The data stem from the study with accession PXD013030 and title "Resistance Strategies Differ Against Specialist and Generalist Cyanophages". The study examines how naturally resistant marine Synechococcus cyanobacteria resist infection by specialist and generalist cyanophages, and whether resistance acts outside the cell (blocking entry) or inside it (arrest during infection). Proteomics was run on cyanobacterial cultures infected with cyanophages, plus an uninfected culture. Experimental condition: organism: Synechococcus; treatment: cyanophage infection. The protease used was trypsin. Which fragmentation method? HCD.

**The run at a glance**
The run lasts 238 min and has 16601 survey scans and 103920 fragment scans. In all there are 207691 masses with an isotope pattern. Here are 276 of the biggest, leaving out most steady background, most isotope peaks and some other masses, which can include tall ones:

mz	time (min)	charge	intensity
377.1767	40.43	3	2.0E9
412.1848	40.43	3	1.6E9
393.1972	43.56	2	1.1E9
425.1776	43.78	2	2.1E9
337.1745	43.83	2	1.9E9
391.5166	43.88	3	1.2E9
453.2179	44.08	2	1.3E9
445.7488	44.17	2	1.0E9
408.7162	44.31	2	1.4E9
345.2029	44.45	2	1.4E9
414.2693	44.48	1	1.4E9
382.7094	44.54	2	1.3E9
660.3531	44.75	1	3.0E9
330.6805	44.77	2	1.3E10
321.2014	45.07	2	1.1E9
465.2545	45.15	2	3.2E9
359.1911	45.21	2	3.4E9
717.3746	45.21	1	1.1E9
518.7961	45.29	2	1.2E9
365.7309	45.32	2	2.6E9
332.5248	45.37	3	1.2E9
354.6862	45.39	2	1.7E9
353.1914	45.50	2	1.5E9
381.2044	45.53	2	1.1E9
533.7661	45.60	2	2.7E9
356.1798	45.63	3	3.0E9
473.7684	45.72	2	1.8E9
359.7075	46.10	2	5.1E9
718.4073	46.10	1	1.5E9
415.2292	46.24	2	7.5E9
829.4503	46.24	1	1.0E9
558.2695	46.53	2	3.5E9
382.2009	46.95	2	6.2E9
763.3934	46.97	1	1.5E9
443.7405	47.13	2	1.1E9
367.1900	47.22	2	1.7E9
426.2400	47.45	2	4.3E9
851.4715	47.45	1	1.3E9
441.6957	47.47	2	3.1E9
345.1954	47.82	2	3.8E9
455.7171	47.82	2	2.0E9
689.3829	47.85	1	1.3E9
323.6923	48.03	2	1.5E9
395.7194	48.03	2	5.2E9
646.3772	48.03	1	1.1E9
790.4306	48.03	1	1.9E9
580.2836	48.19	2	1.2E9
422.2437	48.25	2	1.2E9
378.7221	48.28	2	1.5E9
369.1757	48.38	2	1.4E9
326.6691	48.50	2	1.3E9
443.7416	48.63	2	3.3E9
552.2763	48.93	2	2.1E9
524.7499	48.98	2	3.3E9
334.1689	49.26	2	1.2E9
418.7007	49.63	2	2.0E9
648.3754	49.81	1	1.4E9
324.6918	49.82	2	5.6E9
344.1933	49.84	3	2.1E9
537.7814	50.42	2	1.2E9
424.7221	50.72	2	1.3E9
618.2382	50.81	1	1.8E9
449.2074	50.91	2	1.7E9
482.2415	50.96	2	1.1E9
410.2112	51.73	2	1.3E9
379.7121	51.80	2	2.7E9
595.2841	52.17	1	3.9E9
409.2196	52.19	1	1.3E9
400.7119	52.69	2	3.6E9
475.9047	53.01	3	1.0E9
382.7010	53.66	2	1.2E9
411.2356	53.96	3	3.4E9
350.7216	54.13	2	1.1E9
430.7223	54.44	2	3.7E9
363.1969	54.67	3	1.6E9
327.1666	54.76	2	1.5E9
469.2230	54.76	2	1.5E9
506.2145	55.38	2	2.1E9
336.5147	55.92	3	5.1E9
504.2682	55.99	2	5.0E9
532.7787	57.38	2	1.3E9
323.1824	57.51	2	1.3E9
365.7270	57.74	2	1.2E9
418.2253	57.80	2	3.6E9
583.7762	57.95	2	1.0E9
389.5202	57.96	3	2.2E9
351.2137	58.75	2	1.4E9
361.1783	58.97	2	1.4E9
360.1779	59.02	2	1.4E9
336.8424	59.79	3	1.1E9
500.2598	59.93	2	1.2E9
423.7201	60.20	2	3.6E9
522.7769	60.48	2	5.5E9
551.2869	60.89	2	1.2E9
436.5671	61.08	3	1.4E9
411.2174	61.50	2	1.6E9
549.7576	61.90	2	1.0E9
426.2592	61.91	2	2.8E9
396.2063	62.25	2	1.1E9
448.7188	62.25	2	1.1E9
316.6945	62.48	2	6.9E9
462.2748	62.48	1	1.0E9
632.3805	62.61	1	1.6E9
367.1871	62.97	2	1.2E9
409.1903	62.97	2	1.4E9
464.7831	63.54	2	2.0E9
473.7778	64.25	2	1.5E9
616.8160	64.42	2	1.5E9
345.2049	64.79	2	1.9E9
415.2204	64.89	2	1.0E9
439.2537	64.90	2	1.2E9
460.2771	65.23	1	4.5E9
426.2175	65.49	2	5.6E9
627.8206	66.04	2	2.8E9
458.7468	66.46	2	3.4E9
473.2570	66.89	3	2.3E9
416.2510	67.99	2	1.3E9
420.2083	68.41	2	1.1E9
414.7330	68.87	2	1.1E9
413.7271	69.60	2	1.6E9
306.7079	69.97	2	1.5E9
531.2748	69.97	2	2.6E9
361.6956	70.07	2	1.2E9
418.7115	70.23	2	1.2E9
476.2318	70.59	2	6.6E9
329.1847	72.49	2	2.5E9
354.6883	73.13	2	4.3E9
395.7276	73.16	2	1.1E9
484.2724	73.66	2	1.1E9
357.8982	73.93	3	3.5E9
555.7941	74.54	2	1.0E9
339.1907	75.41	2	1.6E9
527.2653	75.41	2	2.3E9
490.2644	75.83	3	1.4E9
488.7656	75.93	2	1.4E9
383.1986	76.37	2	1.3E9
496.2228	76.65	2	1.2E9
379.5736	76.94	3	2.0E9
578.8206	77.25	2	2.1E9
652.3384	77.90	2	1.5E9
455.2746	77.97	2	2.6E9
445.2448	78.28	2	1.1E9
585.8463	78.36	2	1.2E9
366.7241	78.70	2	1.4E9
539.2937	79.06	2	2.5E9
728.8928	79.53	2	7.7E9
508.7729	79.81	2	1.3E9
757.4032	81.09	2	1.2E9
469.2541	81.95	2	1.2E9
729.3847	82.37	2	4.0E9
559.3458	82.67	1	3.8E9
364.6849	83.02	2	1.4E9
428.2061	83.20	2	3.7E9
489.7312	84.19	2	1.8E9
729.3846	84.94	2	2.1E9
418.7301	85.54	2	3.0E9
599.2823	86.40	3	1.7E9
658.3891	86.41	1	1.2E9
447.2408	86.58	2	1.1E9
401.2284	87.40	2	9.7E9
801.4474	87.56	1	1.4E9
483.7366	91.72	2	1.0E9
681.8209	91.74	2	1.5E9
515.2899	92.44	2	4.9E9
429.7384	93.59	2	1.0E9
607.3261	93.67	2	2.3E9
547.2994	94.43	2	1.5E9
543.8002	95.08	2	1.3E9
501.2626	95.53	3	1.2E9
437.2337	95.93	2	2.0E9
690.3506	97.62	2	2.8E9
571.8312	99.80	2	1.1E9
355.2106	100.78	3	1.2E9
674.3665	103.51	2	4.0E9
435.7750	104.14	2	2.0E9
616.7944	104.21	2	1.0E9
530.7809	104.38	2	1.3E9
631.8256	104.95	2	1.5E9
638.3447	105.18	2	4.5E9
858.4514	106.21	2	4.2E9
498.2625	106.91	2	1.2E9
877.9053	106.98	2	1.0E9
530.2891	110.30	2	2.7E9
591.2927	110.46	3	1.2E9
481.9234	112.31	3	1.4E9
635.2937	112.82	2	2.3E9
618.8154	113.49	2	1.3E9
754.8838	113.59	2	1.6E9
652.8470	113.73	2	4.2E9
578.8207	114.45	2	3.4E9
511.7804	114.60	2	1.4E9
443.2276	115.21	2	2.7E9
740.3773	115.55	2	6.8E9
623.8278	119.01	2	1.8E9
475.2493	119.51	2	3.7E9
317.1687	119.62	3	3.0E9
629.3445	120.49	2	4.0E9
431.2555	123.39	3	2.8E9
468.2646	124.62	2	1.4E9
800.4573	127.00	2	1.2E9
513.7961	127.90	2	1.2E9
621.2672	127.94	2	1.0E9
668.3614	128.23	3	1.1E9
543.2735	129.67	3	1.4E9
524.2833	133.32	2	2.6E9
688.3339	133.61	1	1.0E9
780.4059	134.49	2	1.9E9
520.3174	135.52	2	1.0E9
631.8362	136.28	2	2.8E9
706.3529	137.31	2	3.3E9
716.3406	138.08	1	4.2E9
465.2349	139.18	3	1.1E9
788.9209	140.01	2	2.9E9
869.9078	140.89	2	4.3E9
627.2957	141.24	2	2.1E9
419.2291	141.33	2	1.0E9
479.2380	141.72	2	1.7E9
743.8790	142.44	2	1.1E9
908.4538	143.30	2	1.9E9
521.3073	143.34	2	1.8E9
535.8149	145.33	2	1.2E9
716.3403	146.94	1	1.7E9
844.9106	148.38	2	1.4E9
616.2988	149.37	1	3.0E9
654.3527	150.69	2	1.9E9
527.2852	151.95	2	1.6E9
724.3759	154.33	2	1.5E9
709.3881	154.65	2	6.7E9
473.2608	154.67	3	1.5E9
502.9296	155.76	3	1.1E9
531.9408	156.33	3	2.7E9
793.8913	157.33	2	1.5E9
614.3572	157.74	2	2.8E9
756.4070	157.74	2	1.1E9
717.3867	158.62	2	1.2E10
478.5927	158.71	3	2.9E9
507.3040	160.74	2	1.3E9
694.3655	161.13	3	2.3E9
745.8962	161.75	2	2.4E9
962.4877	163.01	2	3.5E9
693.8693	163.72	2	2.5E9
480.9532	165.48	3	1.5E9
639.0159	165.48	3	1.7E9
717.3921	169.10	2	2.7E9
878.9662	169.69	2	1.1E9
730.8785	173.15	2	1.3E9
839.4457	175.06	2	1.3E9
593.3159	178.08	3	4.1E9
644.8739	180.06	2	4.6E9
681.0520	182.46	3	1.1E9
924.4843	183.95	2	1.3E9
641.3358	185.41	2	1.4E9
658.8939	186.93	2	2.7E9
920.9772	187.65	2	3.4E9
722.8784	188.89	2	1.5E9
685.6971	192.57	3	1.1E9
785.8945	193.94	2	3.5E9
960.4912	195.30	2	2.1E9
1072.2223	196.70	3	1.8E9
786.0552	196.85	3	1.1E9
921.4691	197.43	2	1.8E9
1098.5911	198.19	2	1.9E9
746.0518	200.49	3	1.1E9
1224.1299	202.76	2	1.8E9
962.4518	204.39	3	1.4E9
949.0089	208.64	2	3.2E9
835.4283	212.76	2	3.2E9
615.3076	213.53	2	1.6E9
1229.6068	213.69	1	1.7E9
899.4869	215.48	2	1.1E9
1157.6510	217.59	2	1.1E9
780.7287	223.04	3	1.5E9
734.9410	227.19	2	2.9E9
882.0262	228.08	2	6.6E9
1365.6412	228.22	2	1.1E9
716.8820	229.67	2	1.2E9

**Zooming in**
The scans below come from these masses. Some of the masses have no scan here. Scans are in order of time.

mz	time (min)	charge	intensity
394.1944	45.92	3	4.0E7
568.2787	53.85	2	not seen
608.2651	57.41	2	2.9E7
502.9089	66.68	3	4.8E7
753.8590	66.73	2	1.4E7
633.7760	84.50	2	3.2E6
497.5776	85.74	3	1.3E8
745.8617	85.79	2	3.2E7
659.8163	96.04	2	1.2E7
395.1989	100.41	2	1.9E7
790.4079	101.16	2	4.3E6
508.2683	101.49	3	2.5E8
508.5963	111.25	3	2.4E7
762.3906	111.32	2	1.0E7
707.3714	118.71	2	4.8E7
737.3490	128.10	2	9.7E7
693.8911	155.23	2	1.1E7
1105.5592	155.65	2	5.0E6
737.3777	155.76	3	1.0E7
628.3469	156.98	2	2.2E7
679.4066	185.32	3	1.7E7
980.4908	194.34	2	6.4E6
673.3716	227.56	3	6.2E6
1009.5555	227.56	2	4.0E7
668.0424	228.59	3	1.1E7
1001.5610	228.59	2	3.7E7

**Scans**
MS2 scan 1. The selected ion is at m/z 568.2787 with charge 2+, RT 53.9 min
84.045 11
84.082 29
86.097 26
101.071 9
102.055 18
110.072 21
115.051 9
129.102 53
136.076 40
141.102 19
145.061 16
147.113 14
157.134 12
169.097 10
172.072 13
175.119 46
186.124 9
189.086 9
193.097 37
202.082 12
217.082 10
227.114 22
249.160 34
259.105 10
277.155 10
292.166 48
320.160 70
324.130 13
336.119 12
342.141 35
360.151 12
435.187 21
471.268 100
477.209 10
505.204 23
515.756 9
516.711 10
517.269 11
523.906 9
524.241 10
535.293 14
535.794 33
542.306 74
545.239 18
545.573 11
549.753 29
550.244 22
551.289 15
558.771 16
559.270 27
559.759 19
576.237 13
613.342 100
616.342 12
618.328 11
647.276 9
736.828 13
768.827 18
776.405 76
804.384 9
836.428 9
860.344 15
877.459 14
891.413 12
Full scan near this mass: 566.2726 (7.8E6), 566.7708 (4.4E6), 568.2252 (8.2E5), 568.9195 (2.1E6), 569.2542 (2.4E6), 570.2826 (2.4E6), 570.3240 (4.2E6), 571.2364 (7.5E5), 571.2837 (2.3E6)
Sequence: SGGGTYAAPAQR
Confidence: 0.99
Also possible: none close
Labelled peaks: imm(Q-NH3) at 84.045, imm(Q) at 101.071, GG internal at 115.051, imm(Y) at 136.076, AP-CO internal at 141.102, b2 at 145.061, AP internal at 169.097, GGG internal at 172.072, y1 at 175.119, b3 at 202.082, b4 at 259.105, b5-H2O at 342.141, b5 at 360.151, y4 at 471.268, b6-H2O at 505.204, y11-H2O^2 at 515.756, y5 at 542.306, prec-H2O^2 at 559.270, b7-H2O at 576.237, y6 at 613.342, b8-H2O at 647.276, y7 at 776.405, y8 at 877.459

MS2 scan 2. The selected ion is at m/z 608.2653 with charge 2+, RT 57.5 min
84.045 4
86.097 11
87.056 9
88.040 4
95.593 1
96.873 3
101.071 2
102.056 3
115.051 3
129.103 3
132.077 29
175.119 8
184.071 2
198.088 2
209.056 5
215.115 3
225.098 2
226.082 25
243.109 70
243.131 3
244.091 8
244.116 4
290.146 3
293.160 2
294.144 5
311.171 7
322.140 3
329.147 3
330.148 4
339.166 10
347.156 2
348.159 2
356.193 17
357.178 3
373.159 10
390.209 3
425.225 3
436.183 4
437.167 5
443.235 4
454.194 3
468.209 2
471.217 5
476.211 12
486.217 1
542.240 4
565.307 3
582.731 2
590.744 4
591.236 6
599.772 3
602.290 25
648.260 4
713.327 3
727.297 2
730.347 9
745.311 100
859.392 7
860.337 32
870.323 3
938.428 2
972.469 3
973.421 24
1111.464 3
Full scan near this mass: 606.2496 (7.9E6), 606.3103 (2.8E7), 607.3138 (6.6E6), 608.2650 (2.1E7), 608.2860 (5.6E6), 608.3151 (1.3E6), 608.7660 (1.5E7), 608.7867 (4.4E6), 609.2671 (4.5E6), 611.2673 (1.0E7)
Sequence: NQIDPGDGEDR
Confidence: 0.99
Also possible: none close
Labelled peaks: imm(E-H2O) at 84.045, imm(L/I) at 86.097, a1 at 87.056, imm(D) at 88.040, imm(Q) at 101.071, imm(E) at 102.056, y1 at 175.119, a2 at 215.115, b2-H2O at 225.098, b2-NH3 at 226.082, b2 at 243.109, y2 at 290.146, b3-NH3 at 339.166, b3 at 356.193, QID internal at 357.178, y7^2 at 373.159, b4-NH3 at 454.194, b4 at 471.217, y4 at 476.211, y10-H2O^2 at 542.240, y5 at 591.236, y6 at 648.260, y7-H2O at 727.297, y7 at 745.311, y8 at 860.337, y9 at 973.421

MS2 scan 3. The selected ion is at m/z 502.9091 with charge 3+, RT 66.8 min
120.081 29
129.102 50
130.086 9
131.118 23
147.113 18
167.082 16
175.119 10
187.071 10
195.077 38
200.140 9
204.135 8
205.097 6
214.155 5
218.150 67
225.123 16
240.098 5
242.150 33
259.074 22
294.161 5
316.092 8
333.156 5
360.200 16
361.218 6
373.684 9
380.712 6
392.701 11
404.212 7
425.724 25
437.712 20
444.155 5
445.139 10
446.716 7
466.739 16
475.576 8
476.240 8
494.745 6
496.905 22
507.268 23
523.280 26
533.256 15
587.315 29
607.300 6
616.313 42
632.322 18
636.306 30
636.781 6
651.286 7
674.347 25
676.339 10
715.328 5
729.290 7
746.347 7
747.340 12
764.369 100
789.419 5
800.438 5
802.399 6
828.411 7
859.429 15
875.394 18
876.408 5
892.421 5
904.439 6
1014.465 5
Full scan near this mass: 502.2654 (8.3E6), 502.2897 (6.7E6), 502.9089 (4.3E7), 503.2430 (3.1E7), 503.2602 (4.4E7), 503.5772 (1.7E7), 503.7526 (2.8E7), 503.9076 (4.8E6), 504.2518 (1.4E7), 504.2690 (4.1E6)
Sequence: QM[Oxidation]GELGDKVEADAK
Confidence: 0.99
Also possible: none close
Labelled peaks: y1-H2O at 129.102, y1-NH3 at 130.086, y1 at 147.113, y2-H2O at 200.140, y2 at 218.150, b2-NH3 at 259.074, b3-NH3 at 316.092, y7^2 at 380.712, y4 at 404.212, b4-H2O at 444.155, b4-NH3 at 445.139, y9^2 at 466.739, prec-H2O^3 at 496.905, y10^2 at 523.280, y5 at 533.256, y12-H2O^2 at 607.300, y12^2 at 616.313, y6 at 632.322, b12-NH3^2 at 636.781, b7-H2O at 729.290, b8 at 875.394

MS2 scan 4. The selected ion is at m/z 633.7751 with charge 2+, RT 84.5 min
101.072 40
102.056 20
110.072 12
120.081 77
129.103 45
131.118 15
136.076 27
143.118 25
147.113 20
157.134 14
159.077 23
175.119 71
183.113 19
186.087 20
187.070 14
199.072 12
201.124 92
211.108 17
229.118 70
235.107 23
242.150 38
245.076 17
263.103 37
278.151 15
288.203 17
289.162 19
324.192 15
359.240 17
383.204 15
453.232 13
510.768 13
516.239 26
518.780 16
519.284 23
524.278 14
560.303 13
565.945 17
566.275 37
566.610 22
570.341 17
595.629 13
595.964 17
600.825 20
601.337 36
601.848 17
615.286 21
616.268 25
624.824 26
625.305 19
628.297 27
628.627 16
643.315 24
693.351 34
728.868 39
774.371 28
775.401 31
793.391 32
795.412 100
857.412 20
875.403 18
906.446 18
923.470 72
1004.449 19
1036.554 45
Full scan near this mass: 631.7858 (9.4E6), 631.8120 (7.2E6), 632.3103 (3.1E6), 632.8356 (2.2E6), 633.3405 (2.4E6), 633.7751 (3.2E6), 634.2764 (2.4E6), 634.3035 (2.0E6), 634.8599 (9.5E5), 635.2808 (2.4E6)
Sequence: no peptide assigned

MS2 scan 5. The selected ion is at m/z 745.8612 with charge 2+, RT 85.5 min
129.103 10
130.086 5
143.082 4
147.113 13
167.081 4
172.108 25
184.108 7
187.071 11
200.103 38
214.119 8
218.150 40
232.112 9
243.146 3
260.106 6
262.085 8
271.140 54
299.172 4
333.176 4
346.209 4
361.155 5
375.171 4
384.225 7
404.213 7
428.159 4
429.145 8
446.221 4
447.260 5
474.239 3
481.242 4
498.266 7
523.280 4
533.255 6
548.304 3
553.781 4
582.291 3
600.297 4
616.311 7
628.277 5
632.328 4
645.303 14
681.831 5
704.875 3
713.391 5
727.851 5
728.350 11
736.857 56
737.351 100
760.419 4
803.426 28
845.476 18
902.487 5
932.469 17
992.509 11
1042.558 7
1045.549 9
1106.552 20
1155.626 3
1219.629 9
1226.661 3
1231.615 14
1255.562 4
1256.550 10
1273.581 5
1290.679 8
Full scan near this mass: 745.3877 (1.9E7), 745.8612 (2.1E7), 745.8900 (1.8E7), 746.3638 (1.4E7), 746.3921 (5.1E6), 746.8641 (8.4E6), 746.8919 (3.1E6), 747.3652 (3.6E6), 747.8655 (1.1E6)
Relative to scan 3, this peptide measures about 16.00 Da lighter. Recurring here: scan 3's y1, y2, y4, y5, y6, y10^2 and y12^2.
Sequence: QMGELGDKVEADAK
Confidence: 0.99
Also possible: none close
Labelled peaks: y1-H2O at 129.103, y1-NH3 at 130.086, y1 at 147.113, GE internal at 187.071, y2 at 218.150, a2 at 232.112, b2 at 260.106, y3 at 333.176, y4 at 404.213, b4-H2O at 428.159, b4-NH3 at 429.145, y10^2 at 523.280, y5 at 533.255, y12^2 at 616.311, y6 at 632.328, y13^2 at 681.831, prec-H2O^2 at 736.857, prec-NH3^2 at 737.351, y7 at 760.419, y9 at 932.469, y10 at 1045.549, y12 at 1231.615, b12-H2O at 1255.562, b12-NH3 at 1256.550, b12 at 1273.581

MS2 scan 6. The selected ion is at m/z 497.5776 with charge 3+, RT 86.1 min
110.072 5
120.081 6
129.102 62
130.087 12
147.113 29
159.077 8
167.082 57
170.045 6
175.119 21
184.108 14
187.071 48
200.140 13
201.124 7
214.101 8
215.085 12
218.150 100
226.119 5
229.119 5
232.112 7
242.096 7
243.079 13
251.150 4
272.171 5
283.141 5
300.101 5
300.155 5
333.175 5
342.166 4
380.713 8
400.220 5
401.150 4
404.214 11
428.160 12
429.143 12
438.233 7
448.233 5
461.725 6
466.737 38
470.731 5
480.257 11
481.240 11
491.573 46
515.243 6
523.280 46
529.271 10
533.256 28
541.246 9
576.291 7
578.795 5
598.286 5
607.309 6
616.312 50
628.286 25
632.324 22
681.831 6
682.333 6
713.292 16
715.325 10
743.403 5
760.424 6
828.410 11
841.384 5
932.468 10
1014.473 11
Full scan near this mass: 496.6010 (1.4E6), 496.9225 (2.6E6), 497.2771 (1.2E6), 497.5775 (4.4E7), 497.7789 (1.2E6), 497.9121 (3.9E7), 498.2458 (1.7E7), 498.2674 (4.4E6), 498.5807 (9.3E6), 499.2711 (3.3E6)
The same neutral mass as scan 5, at another charge. Shared peaks include scan 5's y4, y5, y6, y7, y9, y10^2, y12^2 and y13^2.
Sequence: QMGELGDKVEADAK
Confidence: 0.99
Also possible: none close
Labelled peaks: y1-H2O at 129.102, y1-NH3 at 130.087, y1 at 147.113, GE-CO internal at 159.077, GE internal at 187.071, y2-H2O at 200.140, y2-NH3 at 201.124, y2 at 218.150, VE internal at 229.119, a2 at 232.112, b2-H2O at 242.096, b2-NH3 at 243.079, b3-NH3 at 300.101, GEL internal at 300.155, y3 at 333.175, y7^2 at 380.713, GDKV internal at 400.220, y4 at 404.214, b4-H2O at 428.160, b4-NH3 at 429.143, y9^2 at 466.737, b9-H2O^2 at 470.731, prec-H2O^3 at 491.573, y5-H2O at 515.243, y10^2 at 523.280, y5 at 533.256, b5-H2O at 541.246, y11-H2O^2 at 578.795, y12-H2O^2 at 607.309, y12^2 at 616.312, b12-H2O^2 at 628.286, y6 at 632.324, y13^2 at 681.831, y13^2 13C at 682.333, b7-H2O at 713.292, y7 at 760.424, b8-H2O at 841.384, y9 at 932.468

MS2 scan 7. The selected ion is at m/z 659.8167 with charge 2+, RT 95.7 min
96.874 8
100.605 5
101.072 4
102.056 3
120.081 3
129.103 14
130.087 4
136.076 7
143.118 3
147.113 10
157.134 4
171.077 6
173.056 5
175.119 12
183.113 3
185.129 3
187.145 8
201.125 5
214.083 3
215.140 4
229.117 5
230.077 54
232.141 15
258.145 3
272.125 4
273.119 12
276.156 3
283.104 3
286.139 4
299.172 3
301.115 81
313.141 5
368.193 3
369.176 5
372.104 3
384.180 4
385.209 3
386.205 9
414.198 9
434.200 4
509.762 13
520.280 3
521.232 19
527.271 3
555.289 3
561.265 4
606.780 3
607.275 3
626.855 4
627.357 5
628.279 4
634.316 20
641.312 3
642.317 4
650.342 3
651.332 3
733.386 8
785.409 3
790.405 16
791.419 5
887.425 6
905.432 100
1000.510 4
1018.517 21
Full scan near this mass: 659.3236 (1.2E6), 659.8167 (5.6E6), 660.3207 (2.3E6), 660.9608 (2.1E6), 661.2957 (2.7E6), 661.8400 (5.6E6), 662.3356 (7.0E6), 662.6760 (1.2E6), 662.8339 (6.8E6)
Sequence: DGGAIN[Deamidated]GVISSDGR
Confidence: 0.99
Also possible: none close
Labelled peaks: AI-CO internal at 157.134, b2 at 173.056, y1 at 175.119, IS-H2O internal at 183.113, AI internal at 185.129, IS internal at 201.125, IN[Deamidated] internal at 229.117, b3 at 230.077, y2 at 232.141, N[Deamidated]GV internal at 272.125, a4 at 273.119, b4-H2O at 283.104, IN[Deamidated]G internal at 286.139, GGAI internal at 299.172, b4 at 301.115, IN[Deamidated]GV internal at 385.209, a5 at 386.205, b5 at 414.198, y4 at 434.200, y10^2 at 509.762, y5 at 521.232, y6 at 634.316, y7 at 733.386, y8 at 790.405, y9-H2O at 887.425, y9 at 905.432, y10-H2O at 1000.510, y10 at 1018.517

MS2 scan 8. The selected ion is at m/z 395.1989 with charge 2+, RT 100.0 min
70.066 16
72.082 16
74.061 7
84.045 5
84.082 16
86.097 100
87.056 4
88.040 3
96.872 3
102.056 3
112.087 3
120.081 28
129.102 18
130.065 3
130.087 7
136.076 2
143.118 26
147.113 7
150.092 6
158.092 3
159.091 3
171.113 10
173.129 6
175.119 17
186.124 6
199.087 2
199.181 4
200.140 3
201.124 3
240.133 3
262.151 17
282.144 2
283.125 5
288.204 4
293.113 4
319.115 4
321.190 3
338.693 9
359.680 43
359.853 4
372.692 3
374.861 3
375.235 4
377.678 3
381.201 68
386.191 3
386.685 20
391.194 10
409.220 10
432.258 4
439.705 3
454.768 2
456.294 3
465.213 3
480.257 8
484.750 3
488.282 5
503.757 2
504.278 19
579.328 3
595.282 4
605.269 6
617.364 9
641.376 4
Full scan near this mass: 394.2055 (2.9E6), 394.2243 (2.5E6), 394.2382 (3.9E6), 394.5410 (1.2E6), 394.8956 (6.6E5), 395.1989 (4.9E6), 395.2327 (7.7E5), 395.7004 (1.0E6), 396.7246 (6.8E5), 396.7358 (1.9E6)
Sequence: no confident match

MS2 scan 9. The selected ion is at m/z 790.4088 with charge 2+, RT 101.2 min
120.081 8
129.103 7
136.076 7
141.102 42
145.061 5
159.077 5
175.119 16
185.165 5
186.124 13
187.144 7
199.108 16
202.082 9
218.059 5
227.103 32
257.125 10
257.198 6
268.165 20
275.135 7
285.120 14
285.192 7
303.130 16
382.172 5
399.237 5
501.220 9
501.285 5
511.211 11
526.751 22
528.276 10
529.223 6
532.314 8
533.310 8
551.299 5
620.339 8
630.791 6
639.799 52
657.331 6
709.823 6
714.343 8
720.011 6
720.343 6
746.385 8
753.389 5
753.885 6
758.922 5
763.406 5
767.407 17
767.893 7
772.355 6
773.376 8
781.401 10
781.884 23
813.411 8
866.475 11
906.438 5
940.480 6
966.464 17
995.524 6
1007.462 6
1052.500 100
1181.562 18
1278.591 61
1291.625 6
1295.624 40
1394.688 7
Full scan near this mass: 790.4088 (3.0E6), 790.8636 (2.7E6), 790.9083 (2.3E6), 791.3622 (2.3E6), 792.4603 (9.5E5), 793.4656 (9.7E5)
Sequence: K[Carbamidomethyl]VNEGEVFSGSITR
Confidence: 0.65
Also possible: [Carbamidomethyl]-KVNEGEVFSGSITR (prob. 0.25)
Labelled peaks (top candidate): imm(F) at 120.081, SG internal at 145.061, y1 at 175.119, a2 at 257.198, b2-NH3 at 268.165, b2 at 285.192, b3 at 399.237, b4 at 528.276, y5 at 533.310, y6 at 620.339, y12-NH3^2 at 639.799, b6 at 714.343, y7 at 767.407, prec-H2O^2 at 781.401, prec-NH3^2 at 781.884, b7 at 813.411, y8 at 866.475, y9 at 995.524, y11 at 1181.562, y12-NH3 at 1278.591, y12 at 1295.624, y13 at 1394.688

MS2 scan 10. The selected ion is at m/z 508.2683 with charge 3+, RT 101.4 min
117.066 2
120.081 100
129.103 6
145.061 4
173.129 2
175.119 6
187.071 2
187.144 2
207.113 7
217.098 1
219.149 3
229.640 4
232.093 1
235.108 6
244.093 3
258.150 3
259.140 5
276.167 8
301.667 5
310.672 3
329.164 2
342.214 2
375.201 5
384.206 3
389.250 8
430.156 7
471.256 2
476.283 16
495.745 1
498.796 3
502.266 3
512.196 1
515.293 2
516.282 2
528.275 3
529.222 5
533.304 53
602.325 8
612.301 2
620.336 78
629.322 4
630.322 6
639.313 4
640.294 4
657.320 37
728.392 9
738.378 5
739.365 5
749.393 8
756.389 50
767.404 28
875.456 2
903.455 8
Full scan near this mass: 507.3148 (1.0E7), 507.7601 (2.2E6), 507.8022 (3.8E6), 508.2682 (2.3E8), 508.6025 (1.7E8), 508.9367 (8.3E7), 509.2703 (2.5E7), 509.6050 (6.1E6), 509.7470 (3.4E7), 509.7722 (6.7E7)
Sequence: KVNEGEVFSGSITR
Confidence: 0.99
Also possible: none close
Labelled peaks: SG-CO internal at 117.066, imm(F) at 120.081, SG internal at 145.061, y1 at 175.119, EG internal at 187.071, FS-CO internal at 207.113, FS-H2O internal at 217.098, y4-H2O^2 at 229.640, SGS internal at 232.093, FS internal at 235.108, NE internal at 244.093, y5-H2O^2 at 258.150, y2-NH3 at 259.140, y2 at 276.167, y6-H2O^2 at 301.667, y6^2 at 310.672, b6^2 at 329.164, b3 at 342.214, y7-H2O^2 at 375.201, y7^2 at 384.206, y3 at 389.250, NEGE internal at 430.156, b4 at 471.256, y4 at 476.283, b9^2 at 495.745, prec-H2O^3 at 502.266, y5-H2O at 515.293, y5-NH3 at 516.282, b5 at 528.275, y5 at 533.304, y6-H2O at 602.325, y6 at 620.336, a6 at 629.322, b6-H2O at 639.313, b6-NH3 at 640.294, b6 at 657.320, a7 at 728.392, b7-H2O at 738.378, b7-NH3 at 739.365, y7-H2O at 749.393, b7 at 756.389, y7 at 767.404, a8 at 875.456, b8 at 903.455

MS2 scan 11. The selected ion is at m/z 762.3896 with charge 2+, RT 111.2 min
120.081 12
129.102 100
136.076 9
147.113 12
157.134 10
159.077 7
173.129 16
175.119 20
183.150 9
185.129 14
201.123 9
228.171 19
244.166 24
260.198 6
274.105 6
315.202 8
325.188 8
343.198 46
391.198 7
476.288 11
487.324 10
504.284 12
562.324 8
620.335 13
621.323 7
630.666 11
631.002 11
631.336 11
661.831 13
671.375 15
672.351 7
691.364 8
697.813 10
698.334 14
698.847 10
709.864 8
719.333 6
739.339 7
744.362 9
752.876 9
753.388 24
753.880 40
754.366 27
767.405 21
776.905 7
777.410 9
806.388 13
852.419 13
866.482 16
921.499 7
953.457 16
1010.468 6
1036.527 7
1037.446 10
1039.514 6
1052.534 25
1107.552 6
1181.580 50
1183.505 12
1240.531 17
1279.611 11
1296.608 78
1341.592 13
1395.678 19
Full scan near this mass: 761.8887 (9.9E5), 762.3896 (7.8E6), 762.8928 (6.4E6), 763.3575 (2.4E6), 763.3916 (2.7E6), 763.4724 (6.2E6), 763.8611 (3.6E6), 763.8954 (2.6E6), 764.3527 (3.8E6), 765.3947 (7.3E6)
Against scan 10, the neutral mass is about 0.98 Da heavier. Recurring here: that scan's y1, y4, y6 and y7. Shifted by that mass: scan 10's b3 to 343.198.
Sequence: KVN[Deamidated]EGEVFSGSITR
Confidence: 0.99
Also possible: none close
Labelled peaks: imm(F) at 120.081, SI-CO internal at 173.129, y1 at 175.119, SI internal at 201.123, b2 at 228.171, a3 at 315.202, b3-H2O at 325.188, b3 at 343.198, VFSG internal at 391.198, y4 at 476.288, y6 at 620.335, prec-H2O^2 at 753.388, prec-NH3^2 at 753.880, y7 at 767.405, y10 at 1052.534, y11 at 1181.580, y12 at 1296.608, y13 at 1395.678

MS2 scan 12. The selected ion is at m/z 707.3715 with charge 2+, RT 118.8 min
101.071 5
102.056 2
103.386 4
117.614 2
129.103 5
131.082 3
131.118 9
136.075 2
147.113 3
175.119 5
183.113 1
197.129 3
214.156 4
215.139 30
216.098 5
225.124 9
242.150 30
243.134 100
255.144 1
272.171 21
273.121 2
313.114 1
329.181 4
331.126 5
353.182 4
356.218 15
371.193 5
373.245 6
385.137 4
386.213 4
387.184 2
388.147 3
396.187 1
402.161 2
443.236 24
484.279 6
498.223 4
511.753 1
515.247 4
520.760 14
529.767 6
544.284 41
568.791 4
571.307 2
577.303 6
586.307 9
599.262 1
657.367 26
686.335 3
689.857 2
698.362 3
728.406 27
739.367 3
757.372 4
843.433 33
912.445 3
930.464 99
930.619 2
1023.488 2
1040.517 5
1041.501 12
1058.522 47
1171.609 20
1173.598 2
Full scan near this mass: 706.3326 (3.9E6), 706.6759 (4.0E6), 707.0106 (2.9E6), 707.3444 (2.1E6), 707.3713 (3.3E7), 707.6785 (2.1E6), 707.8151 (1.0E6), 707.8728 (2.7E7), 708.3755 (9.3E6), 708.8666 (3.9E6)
Sequence: LEIQSDALTGNPR
Confidence: 0.99
Also possible: none close
Labelled peaks: imm(Q) at 101.071, imm(E) at 102.056, y1 at 175.119, IQ-CO internal at 214.156, a2 at 215.139, QS internal at 216.098, b2-H2O at 225.124, IQ internal at 242.150, b2 at 243.134, y2-NH3 at 255.144, y2 at 272.171, TGN internal at 273.121, QSD-H2O internal at 313.114, IQS internal at 329.181, QSD internal at 331.126, EIQ-H2O internal at 353.182, b3 at 356.218, EIQ internal at 371.193, y3 at 386.213, QSDA internal at 402.161, y4 at 443.236, b4 at 484.279, y10-H2O^2 at 520.760, y10^2 at 529.767, y5 at 544.284, b5 at 571.307, y11-H2O^2 at 577.303, y11^2 at 586.307, y6 at 657.367, b6 at 686.335, prec-H2O^2 at 698.362, y7 at 728.406, b7-H2O at 739.367, b7 at 757.372, y8 at 843.433, y9-H2O at 912.445, y9 at 930.464, y10-H2O at 1040.517, y10-NH3 at 1041.501, y10 at 1058.522, y11 at 1171.609

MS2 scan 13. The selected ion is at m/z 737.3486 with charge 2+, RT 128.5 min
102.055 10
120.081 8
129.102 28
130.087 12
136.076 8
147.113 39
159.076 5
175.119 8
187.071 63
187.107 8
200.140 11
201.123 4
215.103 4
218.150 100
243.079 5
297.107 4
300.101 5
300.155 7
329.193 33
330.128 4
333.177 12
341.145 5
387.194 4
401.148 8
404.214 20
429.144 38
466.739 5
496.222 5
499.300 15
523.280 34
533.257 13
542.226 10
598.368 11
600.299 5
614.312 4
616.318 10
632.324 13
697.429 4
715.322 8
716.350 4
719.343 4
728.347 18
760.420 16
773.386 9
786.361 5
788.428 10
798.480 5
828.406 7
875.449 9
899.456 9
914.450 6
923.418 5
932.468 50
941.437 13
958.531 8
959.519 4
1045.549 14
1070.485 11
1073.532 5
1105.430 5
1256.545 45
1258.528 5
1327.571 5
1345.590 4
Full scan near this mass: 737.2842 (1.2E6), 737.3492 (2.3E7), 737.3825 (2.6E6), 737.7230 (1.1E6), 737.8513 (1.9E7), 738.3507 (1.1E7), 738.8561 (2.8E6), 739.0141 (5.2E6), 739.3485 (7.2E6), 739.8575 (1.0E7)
Against scan 5, the neutral mass is about 17.03 Da lighter. The peaks in common include scan 5's y4, y5, y6, y7, y9, y10, y10^2 and y12^2. Shifted by that mass: that scan's b2 to 243.079, b12 to 1256.545.
Sequence: [Gln->pyro-Glu]-QMGELGDKVEADAK
Confidence: 0.99
Also possible: none close
Labelled peaks: imm(E) at 102.055, y1-H2O at 129.102, y1-NH3 at 130.087, y1 at 147.113, GE-CO internal at 159.076, GE internal at 187.071, y2-H2O at 200.140, y2-NH3 at 201.123, y2 at 218.150, b2 at 243.079, b3 at 300.101, GEL internal at 300.155, y3 at 333.177, a4 at 401.148, y4 at 404.214, b4 at 429.144, y9^2 at 466.739, y10^2 at 523.280, y5 at 533.257, b5 at 542.226, y6-H2O at 614.312, y12^2 at 616.318, y6 at 632.324, prec-H2O^2 at 728.347, y7 at 760.420, y8 at 875.449, y9-H2O at 914.450, y9 at 932.468, b9 at 941.437, y10 at 1045.549, b10 at 1070.485, b12 at 1256.545, b13 at 1327.571

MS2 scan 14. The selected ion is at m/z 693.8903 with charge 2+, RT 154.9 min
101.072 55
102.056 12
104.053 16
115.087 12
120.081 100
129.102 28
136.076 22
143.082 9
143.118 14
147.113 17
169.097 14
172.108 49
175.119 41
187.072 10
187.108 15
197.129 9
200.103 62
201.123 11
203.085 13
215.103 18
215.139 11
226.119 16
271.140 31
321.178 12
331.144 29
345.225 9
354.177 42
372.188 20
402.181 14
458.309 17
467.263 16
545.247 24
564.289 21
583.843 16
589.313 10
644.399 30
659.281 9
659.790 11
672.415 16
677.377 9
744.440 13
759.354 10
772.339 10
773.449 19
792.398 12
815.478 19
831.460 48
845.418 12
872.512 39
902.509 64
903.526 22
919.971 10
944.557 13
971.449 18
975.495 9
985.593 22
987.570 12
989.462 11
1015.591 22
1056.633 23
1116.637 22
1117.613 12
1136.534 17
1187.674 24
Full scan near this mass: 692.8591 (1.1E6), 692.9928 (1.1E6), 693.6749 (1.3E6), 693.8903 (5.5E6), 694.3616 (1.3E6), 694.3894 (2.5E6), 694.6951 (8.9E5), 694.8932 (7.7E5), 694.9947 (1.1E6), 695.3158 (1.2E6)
Sequence: MAQALVEPLLSSK
Confidence: 0.99
Also possible: none close
Labelled peaks: imm(Q) at 101.072, imm(E) at 102.056, imm(M) at 104.053, y1-H2O at 129.102, y1 at 147.113, b2 at 203.085, y3 at 321.178, b3 at 331.144, b4 at 402.181, y11-H2O^2 at 583.843, y6 at 644.399, y7 at 773.449, y8 at 872.512, y9 at 985.593, y10 at 1056.633

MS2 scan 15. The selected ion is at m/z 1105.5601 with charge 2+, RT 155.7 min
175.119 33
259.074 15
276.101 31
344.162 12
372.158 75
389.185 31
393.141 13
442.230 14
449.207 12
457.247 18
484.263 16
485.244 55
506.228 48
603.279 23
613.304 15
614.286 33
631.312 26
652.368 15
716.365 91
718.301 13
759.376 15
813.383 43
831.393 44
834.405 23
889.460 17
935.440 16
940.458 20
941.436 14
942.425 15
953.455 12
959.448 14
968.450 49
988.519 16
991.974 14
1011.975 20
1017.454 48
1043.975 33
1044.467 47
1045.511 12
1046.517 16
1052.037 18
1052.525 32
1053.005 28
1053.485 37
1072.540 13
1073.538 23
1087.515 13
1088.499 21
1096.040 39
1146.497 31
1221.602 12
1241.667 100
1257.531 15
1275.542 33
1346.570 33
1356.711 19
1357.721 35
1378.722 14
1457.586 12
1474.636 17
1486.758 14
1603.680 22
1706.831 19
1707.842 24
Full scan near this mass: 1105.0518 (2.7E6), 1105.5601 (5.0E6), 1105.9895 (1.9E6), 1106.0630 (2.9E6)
Sequence: LLISDC[Carbamidomethyl]EHPGVVAAC[Carbamidomethyl]VELAR with an M+1 precursor
Confidence: 0.90
Also possible: none close
Labelled peaks: y1 at 175.119, b7-H2O at 813.383, b7 at 831.393, y15^2 at 834.405, y8 at 889.460, y17^2 at 935.440, a8 at 940.458, b8 at 968.450, y9 at 988.519, y18^2 at 991.974, prec-H2O^2 at 1096.040, b11 at 1221.602, y12 at 1241.667, y13 at 1378.722

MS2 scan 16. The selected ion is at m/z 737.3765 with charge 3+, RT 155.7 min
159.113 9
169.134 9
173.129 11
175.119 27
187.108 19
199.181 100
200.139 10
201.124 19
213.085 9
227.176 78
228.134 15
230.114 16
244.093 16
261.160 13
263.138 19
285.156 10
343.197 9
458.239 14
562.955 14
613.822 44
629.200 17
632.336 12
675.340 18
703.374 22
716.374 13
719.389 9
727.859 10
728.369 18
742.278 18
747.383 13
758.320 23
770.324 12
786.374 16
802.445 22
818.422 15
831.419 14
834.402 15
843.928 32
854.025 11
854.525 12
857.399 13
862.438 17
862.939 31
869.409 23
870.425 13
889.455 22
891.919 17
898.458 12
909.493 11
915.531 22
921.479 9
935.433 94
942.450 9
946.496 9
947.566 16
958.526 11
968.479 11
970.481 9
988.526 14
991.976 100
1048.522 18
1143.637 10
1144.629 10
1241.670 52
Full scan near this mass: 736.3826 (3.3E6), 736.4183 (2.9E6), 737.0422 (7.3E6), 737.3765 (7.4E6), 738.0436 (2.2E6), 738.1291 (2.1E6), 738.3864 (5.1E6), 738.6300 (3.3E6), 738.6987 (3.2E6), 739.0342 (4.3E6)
Sequence: LLISDC[Carbamidomethyl]EHPGVVAAC[Carbamidomethyl]VELAR with an M+1 precursor
Confidence: 0.99
Also possible: none close
Labelled peaks: IS-CO internal at 173.129, y1 at 175.119, a2 at 199.181, IS internal at 201.124, b2 at 227.176, y6 at 747.383, y7 at 818.422, y15^2 at 834.402, y8 at 889.455, y16^2 at 891.919, y17^2 at 935.433, y9 at 988.526, y18^2 at 991.976, y19^2 at 1048.522, y12 at 1241.670

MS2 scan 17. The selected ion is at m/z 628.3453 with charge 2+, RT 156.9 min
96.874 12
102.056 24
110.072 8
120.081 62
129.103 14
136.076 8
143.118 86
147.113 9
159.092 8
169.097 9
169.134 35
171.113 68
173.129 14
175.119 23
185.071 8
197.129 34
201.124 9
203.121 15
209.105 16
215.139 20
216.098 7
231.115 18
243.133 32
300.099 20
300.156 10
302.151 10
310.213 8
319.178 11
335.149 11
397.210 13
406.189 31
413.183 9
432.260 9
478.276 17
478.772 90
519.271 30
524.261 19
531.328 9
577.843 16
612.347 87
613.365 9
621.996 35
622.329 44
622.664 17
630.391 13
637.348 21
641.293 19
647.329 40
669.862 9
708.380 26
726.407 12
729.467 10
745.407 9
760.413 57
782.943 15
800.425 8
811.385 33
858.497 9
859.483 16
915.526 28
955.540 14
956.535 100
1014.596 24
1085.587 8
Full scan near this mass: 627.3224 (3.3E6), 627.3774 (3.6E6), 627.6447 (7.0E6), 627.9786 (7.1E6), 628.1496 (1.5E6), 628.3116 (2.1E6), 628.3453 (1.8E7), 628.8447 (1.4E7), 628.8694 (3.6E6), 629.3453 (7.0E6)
Sequence: GLEPVLQLAC[Carbamidomethyl]R
Confidence: 0.99
Also possible: none close
Labelled peaks: imm(E) at 102.056, a2 at 143.118, b2 at 171.113, y1 at 175.119, b3 at 300.156, PVL internal at 310.213, y2 at 335.149, b4 at 397.210, y3 at 406.189, y8^2 at 478.772, y4 at 519.271, y5 at 647.329, y6 at 760.413, y7 at 859.483, y8 at 956.535, y9 at 1085.587
Apparently also in the isolation window: LEVGEVVVGTVR/2 at m/z 628.87, with b2 at 243.133, y4 at 432.260, y5 at 531.328, y6 at 630.391, b7 at 726.407, y7 at 729.467, y9 at 915.526, y10 at 1014.596

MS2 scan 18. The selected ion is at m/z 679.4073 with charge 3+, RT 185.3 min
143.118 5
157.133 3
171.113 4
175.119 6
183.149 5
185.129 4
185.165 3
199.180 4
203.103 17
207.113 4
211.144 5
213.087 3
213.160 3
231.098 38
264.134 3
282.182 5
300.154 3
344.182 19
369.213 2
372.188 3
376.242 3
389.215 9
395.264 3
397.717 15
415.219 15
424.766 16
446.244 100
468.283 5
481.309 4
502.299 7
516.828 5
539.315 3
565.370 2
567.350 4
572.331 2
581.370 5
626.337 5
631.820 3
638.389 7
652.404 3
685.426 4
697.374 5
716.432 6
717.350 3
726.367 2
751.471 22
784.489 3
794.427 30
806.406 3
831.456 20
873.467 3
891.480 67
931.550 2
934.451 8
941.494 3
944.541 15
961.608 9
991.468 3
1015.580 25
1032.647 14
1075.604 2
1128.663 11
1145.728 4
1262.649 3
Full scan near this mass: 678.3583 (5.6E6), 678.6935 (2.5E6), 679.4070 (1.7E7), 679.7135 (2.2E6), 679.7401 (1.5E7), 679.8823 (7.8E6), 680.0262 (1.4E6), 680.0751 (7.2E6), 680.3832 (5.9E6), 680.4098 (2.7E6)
Sequence: LPLSAVVAPLALPPASAGVHR
Confidence: 0.98
Also possible: none close
Labelled peaks: AV-CO internal at 143.118, LA-CO internal at 157.133, AV internal at 171.113, y1 at 175.119, a2 at 183.149, LA internal at 185.129, b2 at 211.144, APL internal at 282.182, PLSA internal at 369.213, PLAL internal at 395.264, y8^2 at 397.717, y9^2 at 446.244, PLSAV internal at 468.283, PLSAVV internal at 567.350, b6 at 581.370, y6 at 626.337, y7 at 697.374, b8 at 751.471, y8 at 794.427, y9-H2O at 873.467, y9 at 891.480, b20^2 at 931.550, b10 at 961.608, b11 at 1032.647, y11 at 1075.604, b12 at 1145.728

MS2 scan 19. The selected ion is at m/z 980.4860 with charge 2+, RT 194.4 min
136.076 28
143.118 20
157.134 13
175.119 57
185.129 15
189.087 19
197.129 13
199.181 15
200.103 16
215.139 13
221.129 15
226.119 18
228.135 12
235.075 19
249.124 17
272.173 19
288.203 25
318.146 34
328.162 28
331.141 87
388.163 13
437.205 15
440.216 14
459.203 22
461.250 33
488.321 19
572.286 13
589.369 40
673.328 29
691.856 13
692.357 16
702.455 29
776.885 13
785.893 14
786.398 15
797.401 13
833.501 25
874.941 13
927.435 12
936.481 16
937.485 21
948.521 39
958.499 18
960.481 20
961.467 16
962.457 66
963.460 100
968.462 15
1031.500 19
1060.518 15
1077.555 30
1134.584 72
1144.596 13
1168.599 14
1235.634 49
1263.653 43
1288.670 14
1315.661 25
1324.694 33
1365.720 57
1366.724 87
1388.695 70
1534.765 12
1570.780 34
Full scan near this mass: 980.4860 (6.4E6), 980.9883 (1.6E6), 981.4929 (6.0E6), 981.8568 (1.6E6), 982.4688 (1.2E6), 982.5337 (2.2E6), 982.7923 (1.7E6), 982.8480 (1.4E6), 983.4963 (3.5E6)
Sequence: AQQMLPDVVITDVM[Oxidation]MPR
Confidence: 0.65
Also possible: AQQMLPDVVITDVMM[Oxidation]PR (prob. 0.25)
Labelled peaks (top candidate): y1 at 175.119, b2 at 200.103, y2 at 272.173, b3 at 328.162, b4 at 459.203, b5 at 572.286, y9-NH3 at 1060.518, y9 at 1077.555, y12-CH4SO at 1324.694, y12 at 1388.695

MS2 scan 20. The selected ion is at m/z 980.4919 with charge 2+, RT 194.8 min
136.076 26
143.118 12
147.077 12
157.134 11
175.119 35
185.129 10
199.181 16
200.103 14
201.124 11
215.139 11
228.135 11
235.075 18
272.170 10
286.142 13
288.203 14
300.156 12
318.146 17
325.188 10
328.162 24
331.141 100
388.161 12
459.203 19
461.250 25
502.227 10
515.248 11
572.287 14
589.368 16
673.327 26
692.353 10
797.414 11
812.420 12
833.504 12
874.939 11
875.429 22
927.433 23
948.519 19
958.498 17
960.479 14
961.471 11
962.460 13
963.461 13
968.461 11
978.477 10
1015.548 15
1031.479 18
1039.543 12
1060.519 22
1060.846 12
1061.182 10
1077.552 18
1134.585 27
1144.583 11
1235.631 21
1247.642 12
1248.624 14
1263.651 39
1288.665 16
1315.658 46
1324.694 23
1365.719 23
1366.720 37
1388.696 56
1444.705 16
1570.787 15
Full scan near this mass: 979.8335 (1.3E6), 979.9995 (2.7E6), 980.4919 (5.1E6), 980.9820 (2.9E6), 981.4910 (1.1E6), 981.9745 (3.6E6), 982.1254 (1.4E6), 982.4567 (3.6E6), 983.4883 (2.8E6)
Sequence: AQQMLPDVVITDVM[Oxidation]MPR
Confidence: 0.60
Also possible: AQQMLPDVVITDVMM[Oxidation]PR (prob. 0.35)
Labelled peaks (top candidate): y1 at 175.119, b2 at 200.103, y2 at 272.170, b3 at 328.162, b4 at 459.203, b5 at 572.287, y8 at 978.477, y9-NH3 at 1060.519, y9 at 1077.552, y12-CH4SO at 1324.694, y12 at 1388.696

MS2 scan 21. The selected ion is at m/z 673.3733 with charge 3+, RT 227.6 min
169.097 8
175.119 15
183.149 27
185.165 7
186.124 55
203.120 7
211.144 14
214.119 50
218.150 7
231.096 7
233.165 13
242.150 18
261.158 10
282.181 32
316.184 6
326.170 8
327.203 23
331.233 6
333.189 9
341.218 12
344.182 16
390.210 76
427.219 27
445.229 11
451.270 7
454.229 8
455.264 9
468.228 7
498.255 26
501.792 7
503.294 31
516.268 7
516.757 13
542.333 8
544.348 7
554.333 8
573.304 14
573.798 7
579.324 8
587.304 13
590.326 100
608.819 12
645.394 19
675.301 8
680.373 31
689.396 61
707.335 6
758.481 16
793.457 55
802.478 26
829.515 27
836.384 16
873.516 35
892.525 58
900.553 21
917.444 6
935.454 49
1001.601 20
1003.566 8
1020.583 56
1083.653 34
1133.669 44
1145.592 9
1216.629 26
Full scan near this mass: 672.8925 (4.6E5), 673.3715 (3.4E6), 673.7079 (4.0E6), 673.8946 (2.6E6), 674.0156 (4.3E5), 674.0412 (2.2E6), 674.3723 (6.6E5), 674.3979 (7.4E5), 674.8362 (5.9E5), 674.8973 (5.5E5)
Sequence: FLADLM[Oxidation]EVPIAIVSLGASR
Confidence: 0.99
Also possible: none close
Labelled peaks: y1 at 175.119, a2 at 233.165, LGA internal at 242.150, b2 at 261.158, PIA internal at 282.181, EVP internal at 326.170, y3 at 333.189, y4 at 390.210, y5 at 503.294, y11^2 at 542.333, y6-NH3 at 573.304, y6 at 590.326, y7 at 689.396, y8 at 802.478, b7 at 836.384, y9 at 873.516, b8-H2O at 917.444, b8 at 935.454, y11 at 1083.653, b10 at 1145.592, b11 at 1216.629

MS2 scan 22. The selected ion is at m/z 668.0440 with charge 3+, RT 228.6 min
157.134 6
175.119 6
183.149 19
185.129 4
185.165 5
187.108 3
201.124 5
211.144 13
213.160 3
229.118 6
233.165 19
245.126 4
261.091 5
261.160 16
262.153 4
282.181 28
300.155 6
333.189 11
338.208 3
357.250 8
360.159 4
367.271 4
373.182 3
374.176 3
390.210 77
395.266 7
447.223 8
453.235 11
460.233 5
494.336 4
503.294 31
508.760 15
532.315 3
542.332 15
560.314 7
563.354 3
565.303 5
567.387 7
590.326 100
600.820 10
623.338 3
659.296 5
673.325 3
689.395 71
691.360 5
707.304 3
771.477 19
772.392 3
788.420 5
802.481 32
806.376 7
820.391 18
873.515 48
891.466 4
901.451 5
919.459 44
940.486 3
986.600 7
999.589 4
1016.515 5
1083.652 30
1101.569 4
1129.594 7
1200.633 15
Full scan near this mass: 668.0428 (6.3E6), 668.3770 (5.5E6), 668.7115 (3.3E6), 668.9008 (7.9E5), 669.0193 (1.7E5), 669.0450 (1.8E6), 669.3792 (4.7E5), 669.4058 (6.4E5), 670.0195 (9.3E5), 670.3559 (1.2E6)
Against scan 21, the neutral mass is about 15.99 Da lighter. Recurring here: that scan's y4, y5, y6, y7, y8, y9, y11 and y11^2. Shifted by that mass: that scan's b7 to 820.391, b8 to 919.459, b10 to 1129.594, b11 to 1200.633.
Sequence: FLADLMEVPIAIVSLGASR
Confidence: 0.99
Also possible: none close
Labelled peaks: LA-CO internal at 157.134, y1 at 175.119, PI-CO internal at 183.149, LA internal at 185.129, IV-CO internal at 185.165, VS internal at 187.108, SL internal at 201.124, PI internal at 211.144, IV internal at 213.160, DL internal at 229.118, a2 at 233.165, y2-NH3 at 245.126, ME internal at 261.091, b2 at 261.160, y2 at 262.153, PIA internal at 282.181, LAD internal at 300.155, y3 at 333.189, DLM internal at 360.159, y4-NH3 at 373.182, LME internal at 374.176, y4 at 390.210, PIAI internal at 395.266, b4 at 447.223, PIAIV internal at 494.336, y5 at 503.294, a5 at 532.315, y11^2 at 542.332, b5 at 560.314, y6 at 590.326, y7 at 689.395, y8 at 802.481, b7 at 820.391, y9 at 873.515, a8 at 891.466, b8-H2O at 901.451, b8 at 919.459, y10 at 986.600, b9 at 1016.515, y11 at 1083.652, b10 at 1129.594, b11 at 1200.633

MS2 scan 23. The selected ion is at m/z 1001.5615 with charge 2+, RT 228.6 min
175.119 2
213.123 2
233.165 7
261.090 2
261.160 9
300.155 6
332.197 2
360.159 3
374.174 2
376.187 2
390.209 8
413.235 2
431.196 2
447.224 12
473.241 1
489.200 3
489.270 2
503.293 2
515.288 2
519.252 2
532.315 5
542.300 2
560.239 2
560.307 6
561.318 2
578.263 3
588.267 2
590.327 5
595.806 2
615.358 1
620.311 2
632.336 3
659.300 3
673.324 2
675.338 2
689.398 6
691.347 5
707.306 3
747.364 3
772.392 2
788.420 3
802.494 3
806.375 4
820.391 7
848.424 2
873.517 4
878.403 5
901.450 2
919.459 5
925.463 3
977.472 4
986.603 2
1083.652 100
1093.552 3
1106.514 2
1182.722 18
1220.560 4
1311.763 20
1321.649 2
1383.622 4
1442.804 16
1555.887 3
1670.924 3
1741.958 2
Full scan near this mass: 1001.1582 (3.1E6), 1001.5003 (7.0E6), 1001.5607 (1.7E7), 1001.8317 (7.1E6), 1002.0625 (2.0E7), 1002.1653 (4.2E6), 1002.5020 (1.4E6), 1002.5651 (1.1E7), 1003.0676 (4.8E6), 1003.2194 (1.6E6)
The same neutral mass as scan 22, at another charge and at about the same time. Shared peaks include scan 22's y1, y4, y5, y6, y7, y9, y10 and y11.
Sequence: FLADLMEVPIAIVSLGASR
Confidence: 0.99
Also possible: none close
Labelled peaks: y1 at 175.119, a2 at 233.165, ME internal at 261.090, b2 at 261.160, LAD internal at 300.155, b3 at 332.197, DLM internal at 360.159, LME internal at 374.174, y4 at 390.209, ADLM internal at 431.196, b4 at 447.224, LMEV internal at 473.241, DLME internal at 489.200, y5 at 503.293, a5 at 532.315, b5-H2O at 542.300, b5 at 560.307, y6 at 590.327, y7 at 689.398, b6 at 691.347, b7 at 820.391, y9 at 873.517, b8-H2O at 901.450, b8 at 919.459, y10 at 986.603, y11 at 1083.652, y12 at 1182.722, y13 at 1311.763, y14 at 1442.804, y15 at 1555.887, y16 at 1670.924, y17 at 1741.958

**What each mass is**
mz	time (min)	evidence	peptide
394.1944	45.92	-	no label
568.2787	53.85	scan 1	SGGGTYAAPAQR
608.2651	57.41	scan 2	NQIDPGDGEDR
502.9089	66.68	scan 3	QM[Oxidation]GELGDKVEADAK
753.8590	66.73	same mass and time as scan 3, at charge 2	QM[Oxidation]GELGDKVEADAK
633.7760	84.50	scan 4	no label
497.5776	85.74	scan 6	QMGELGDKVEADAK
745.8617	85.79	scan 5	QMGELGDKVEADAK
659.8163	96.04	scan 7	DGGAIN[Deamidated]GVISSDGR
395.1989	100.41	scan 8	no label
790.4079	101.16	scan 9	K[Carbamidomethyl]VNEGEVFSGSITR (site uncertain)
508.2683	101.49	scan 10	KVNEGEVFSGSITR
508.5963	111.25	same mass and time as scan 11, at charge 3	KVN[Deamidated]EGEVFSGSITR
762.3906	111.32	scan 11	KVN[Deamidated]EGEVFSGSITR
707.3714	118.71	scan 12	LEIQSDALTGNPR
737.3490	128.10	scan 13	[Gln->pyro-Glu]-QMGELGDKVEADAK
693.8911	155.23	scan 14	MAQALVEPLLSSK
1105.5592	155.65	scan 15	LLISDC[Carbamidomethyl]EHPGVVAAC[Carbamidomethyl]VELAR with an M+1 precursor
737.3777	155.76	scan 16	LLISDC[Carbamidomethyl]EHPGVVAAC[Carbamidomethyl]VELAR with an M+1 precursor
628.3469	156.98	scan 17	GLEPVLQLAC[Carbamidomethyl]R
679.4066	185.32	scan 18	LPLSAVVAPLALPPASAGVHR
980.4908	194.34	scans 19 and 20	AQQMLPDVVITDVM[Oxidation]MPR (site uncertain)
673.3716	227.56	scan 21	FLADLM[Oxidation]EVPIAIVSLGASR
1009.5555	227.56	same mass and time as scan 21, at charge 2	FLADLM[Oxidation]EVPIAIVSLGASR
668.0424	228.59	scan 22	FLADLMEVPIAIVSLGASR
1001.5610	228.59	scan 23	FLADLMEVPIAIVSLGASR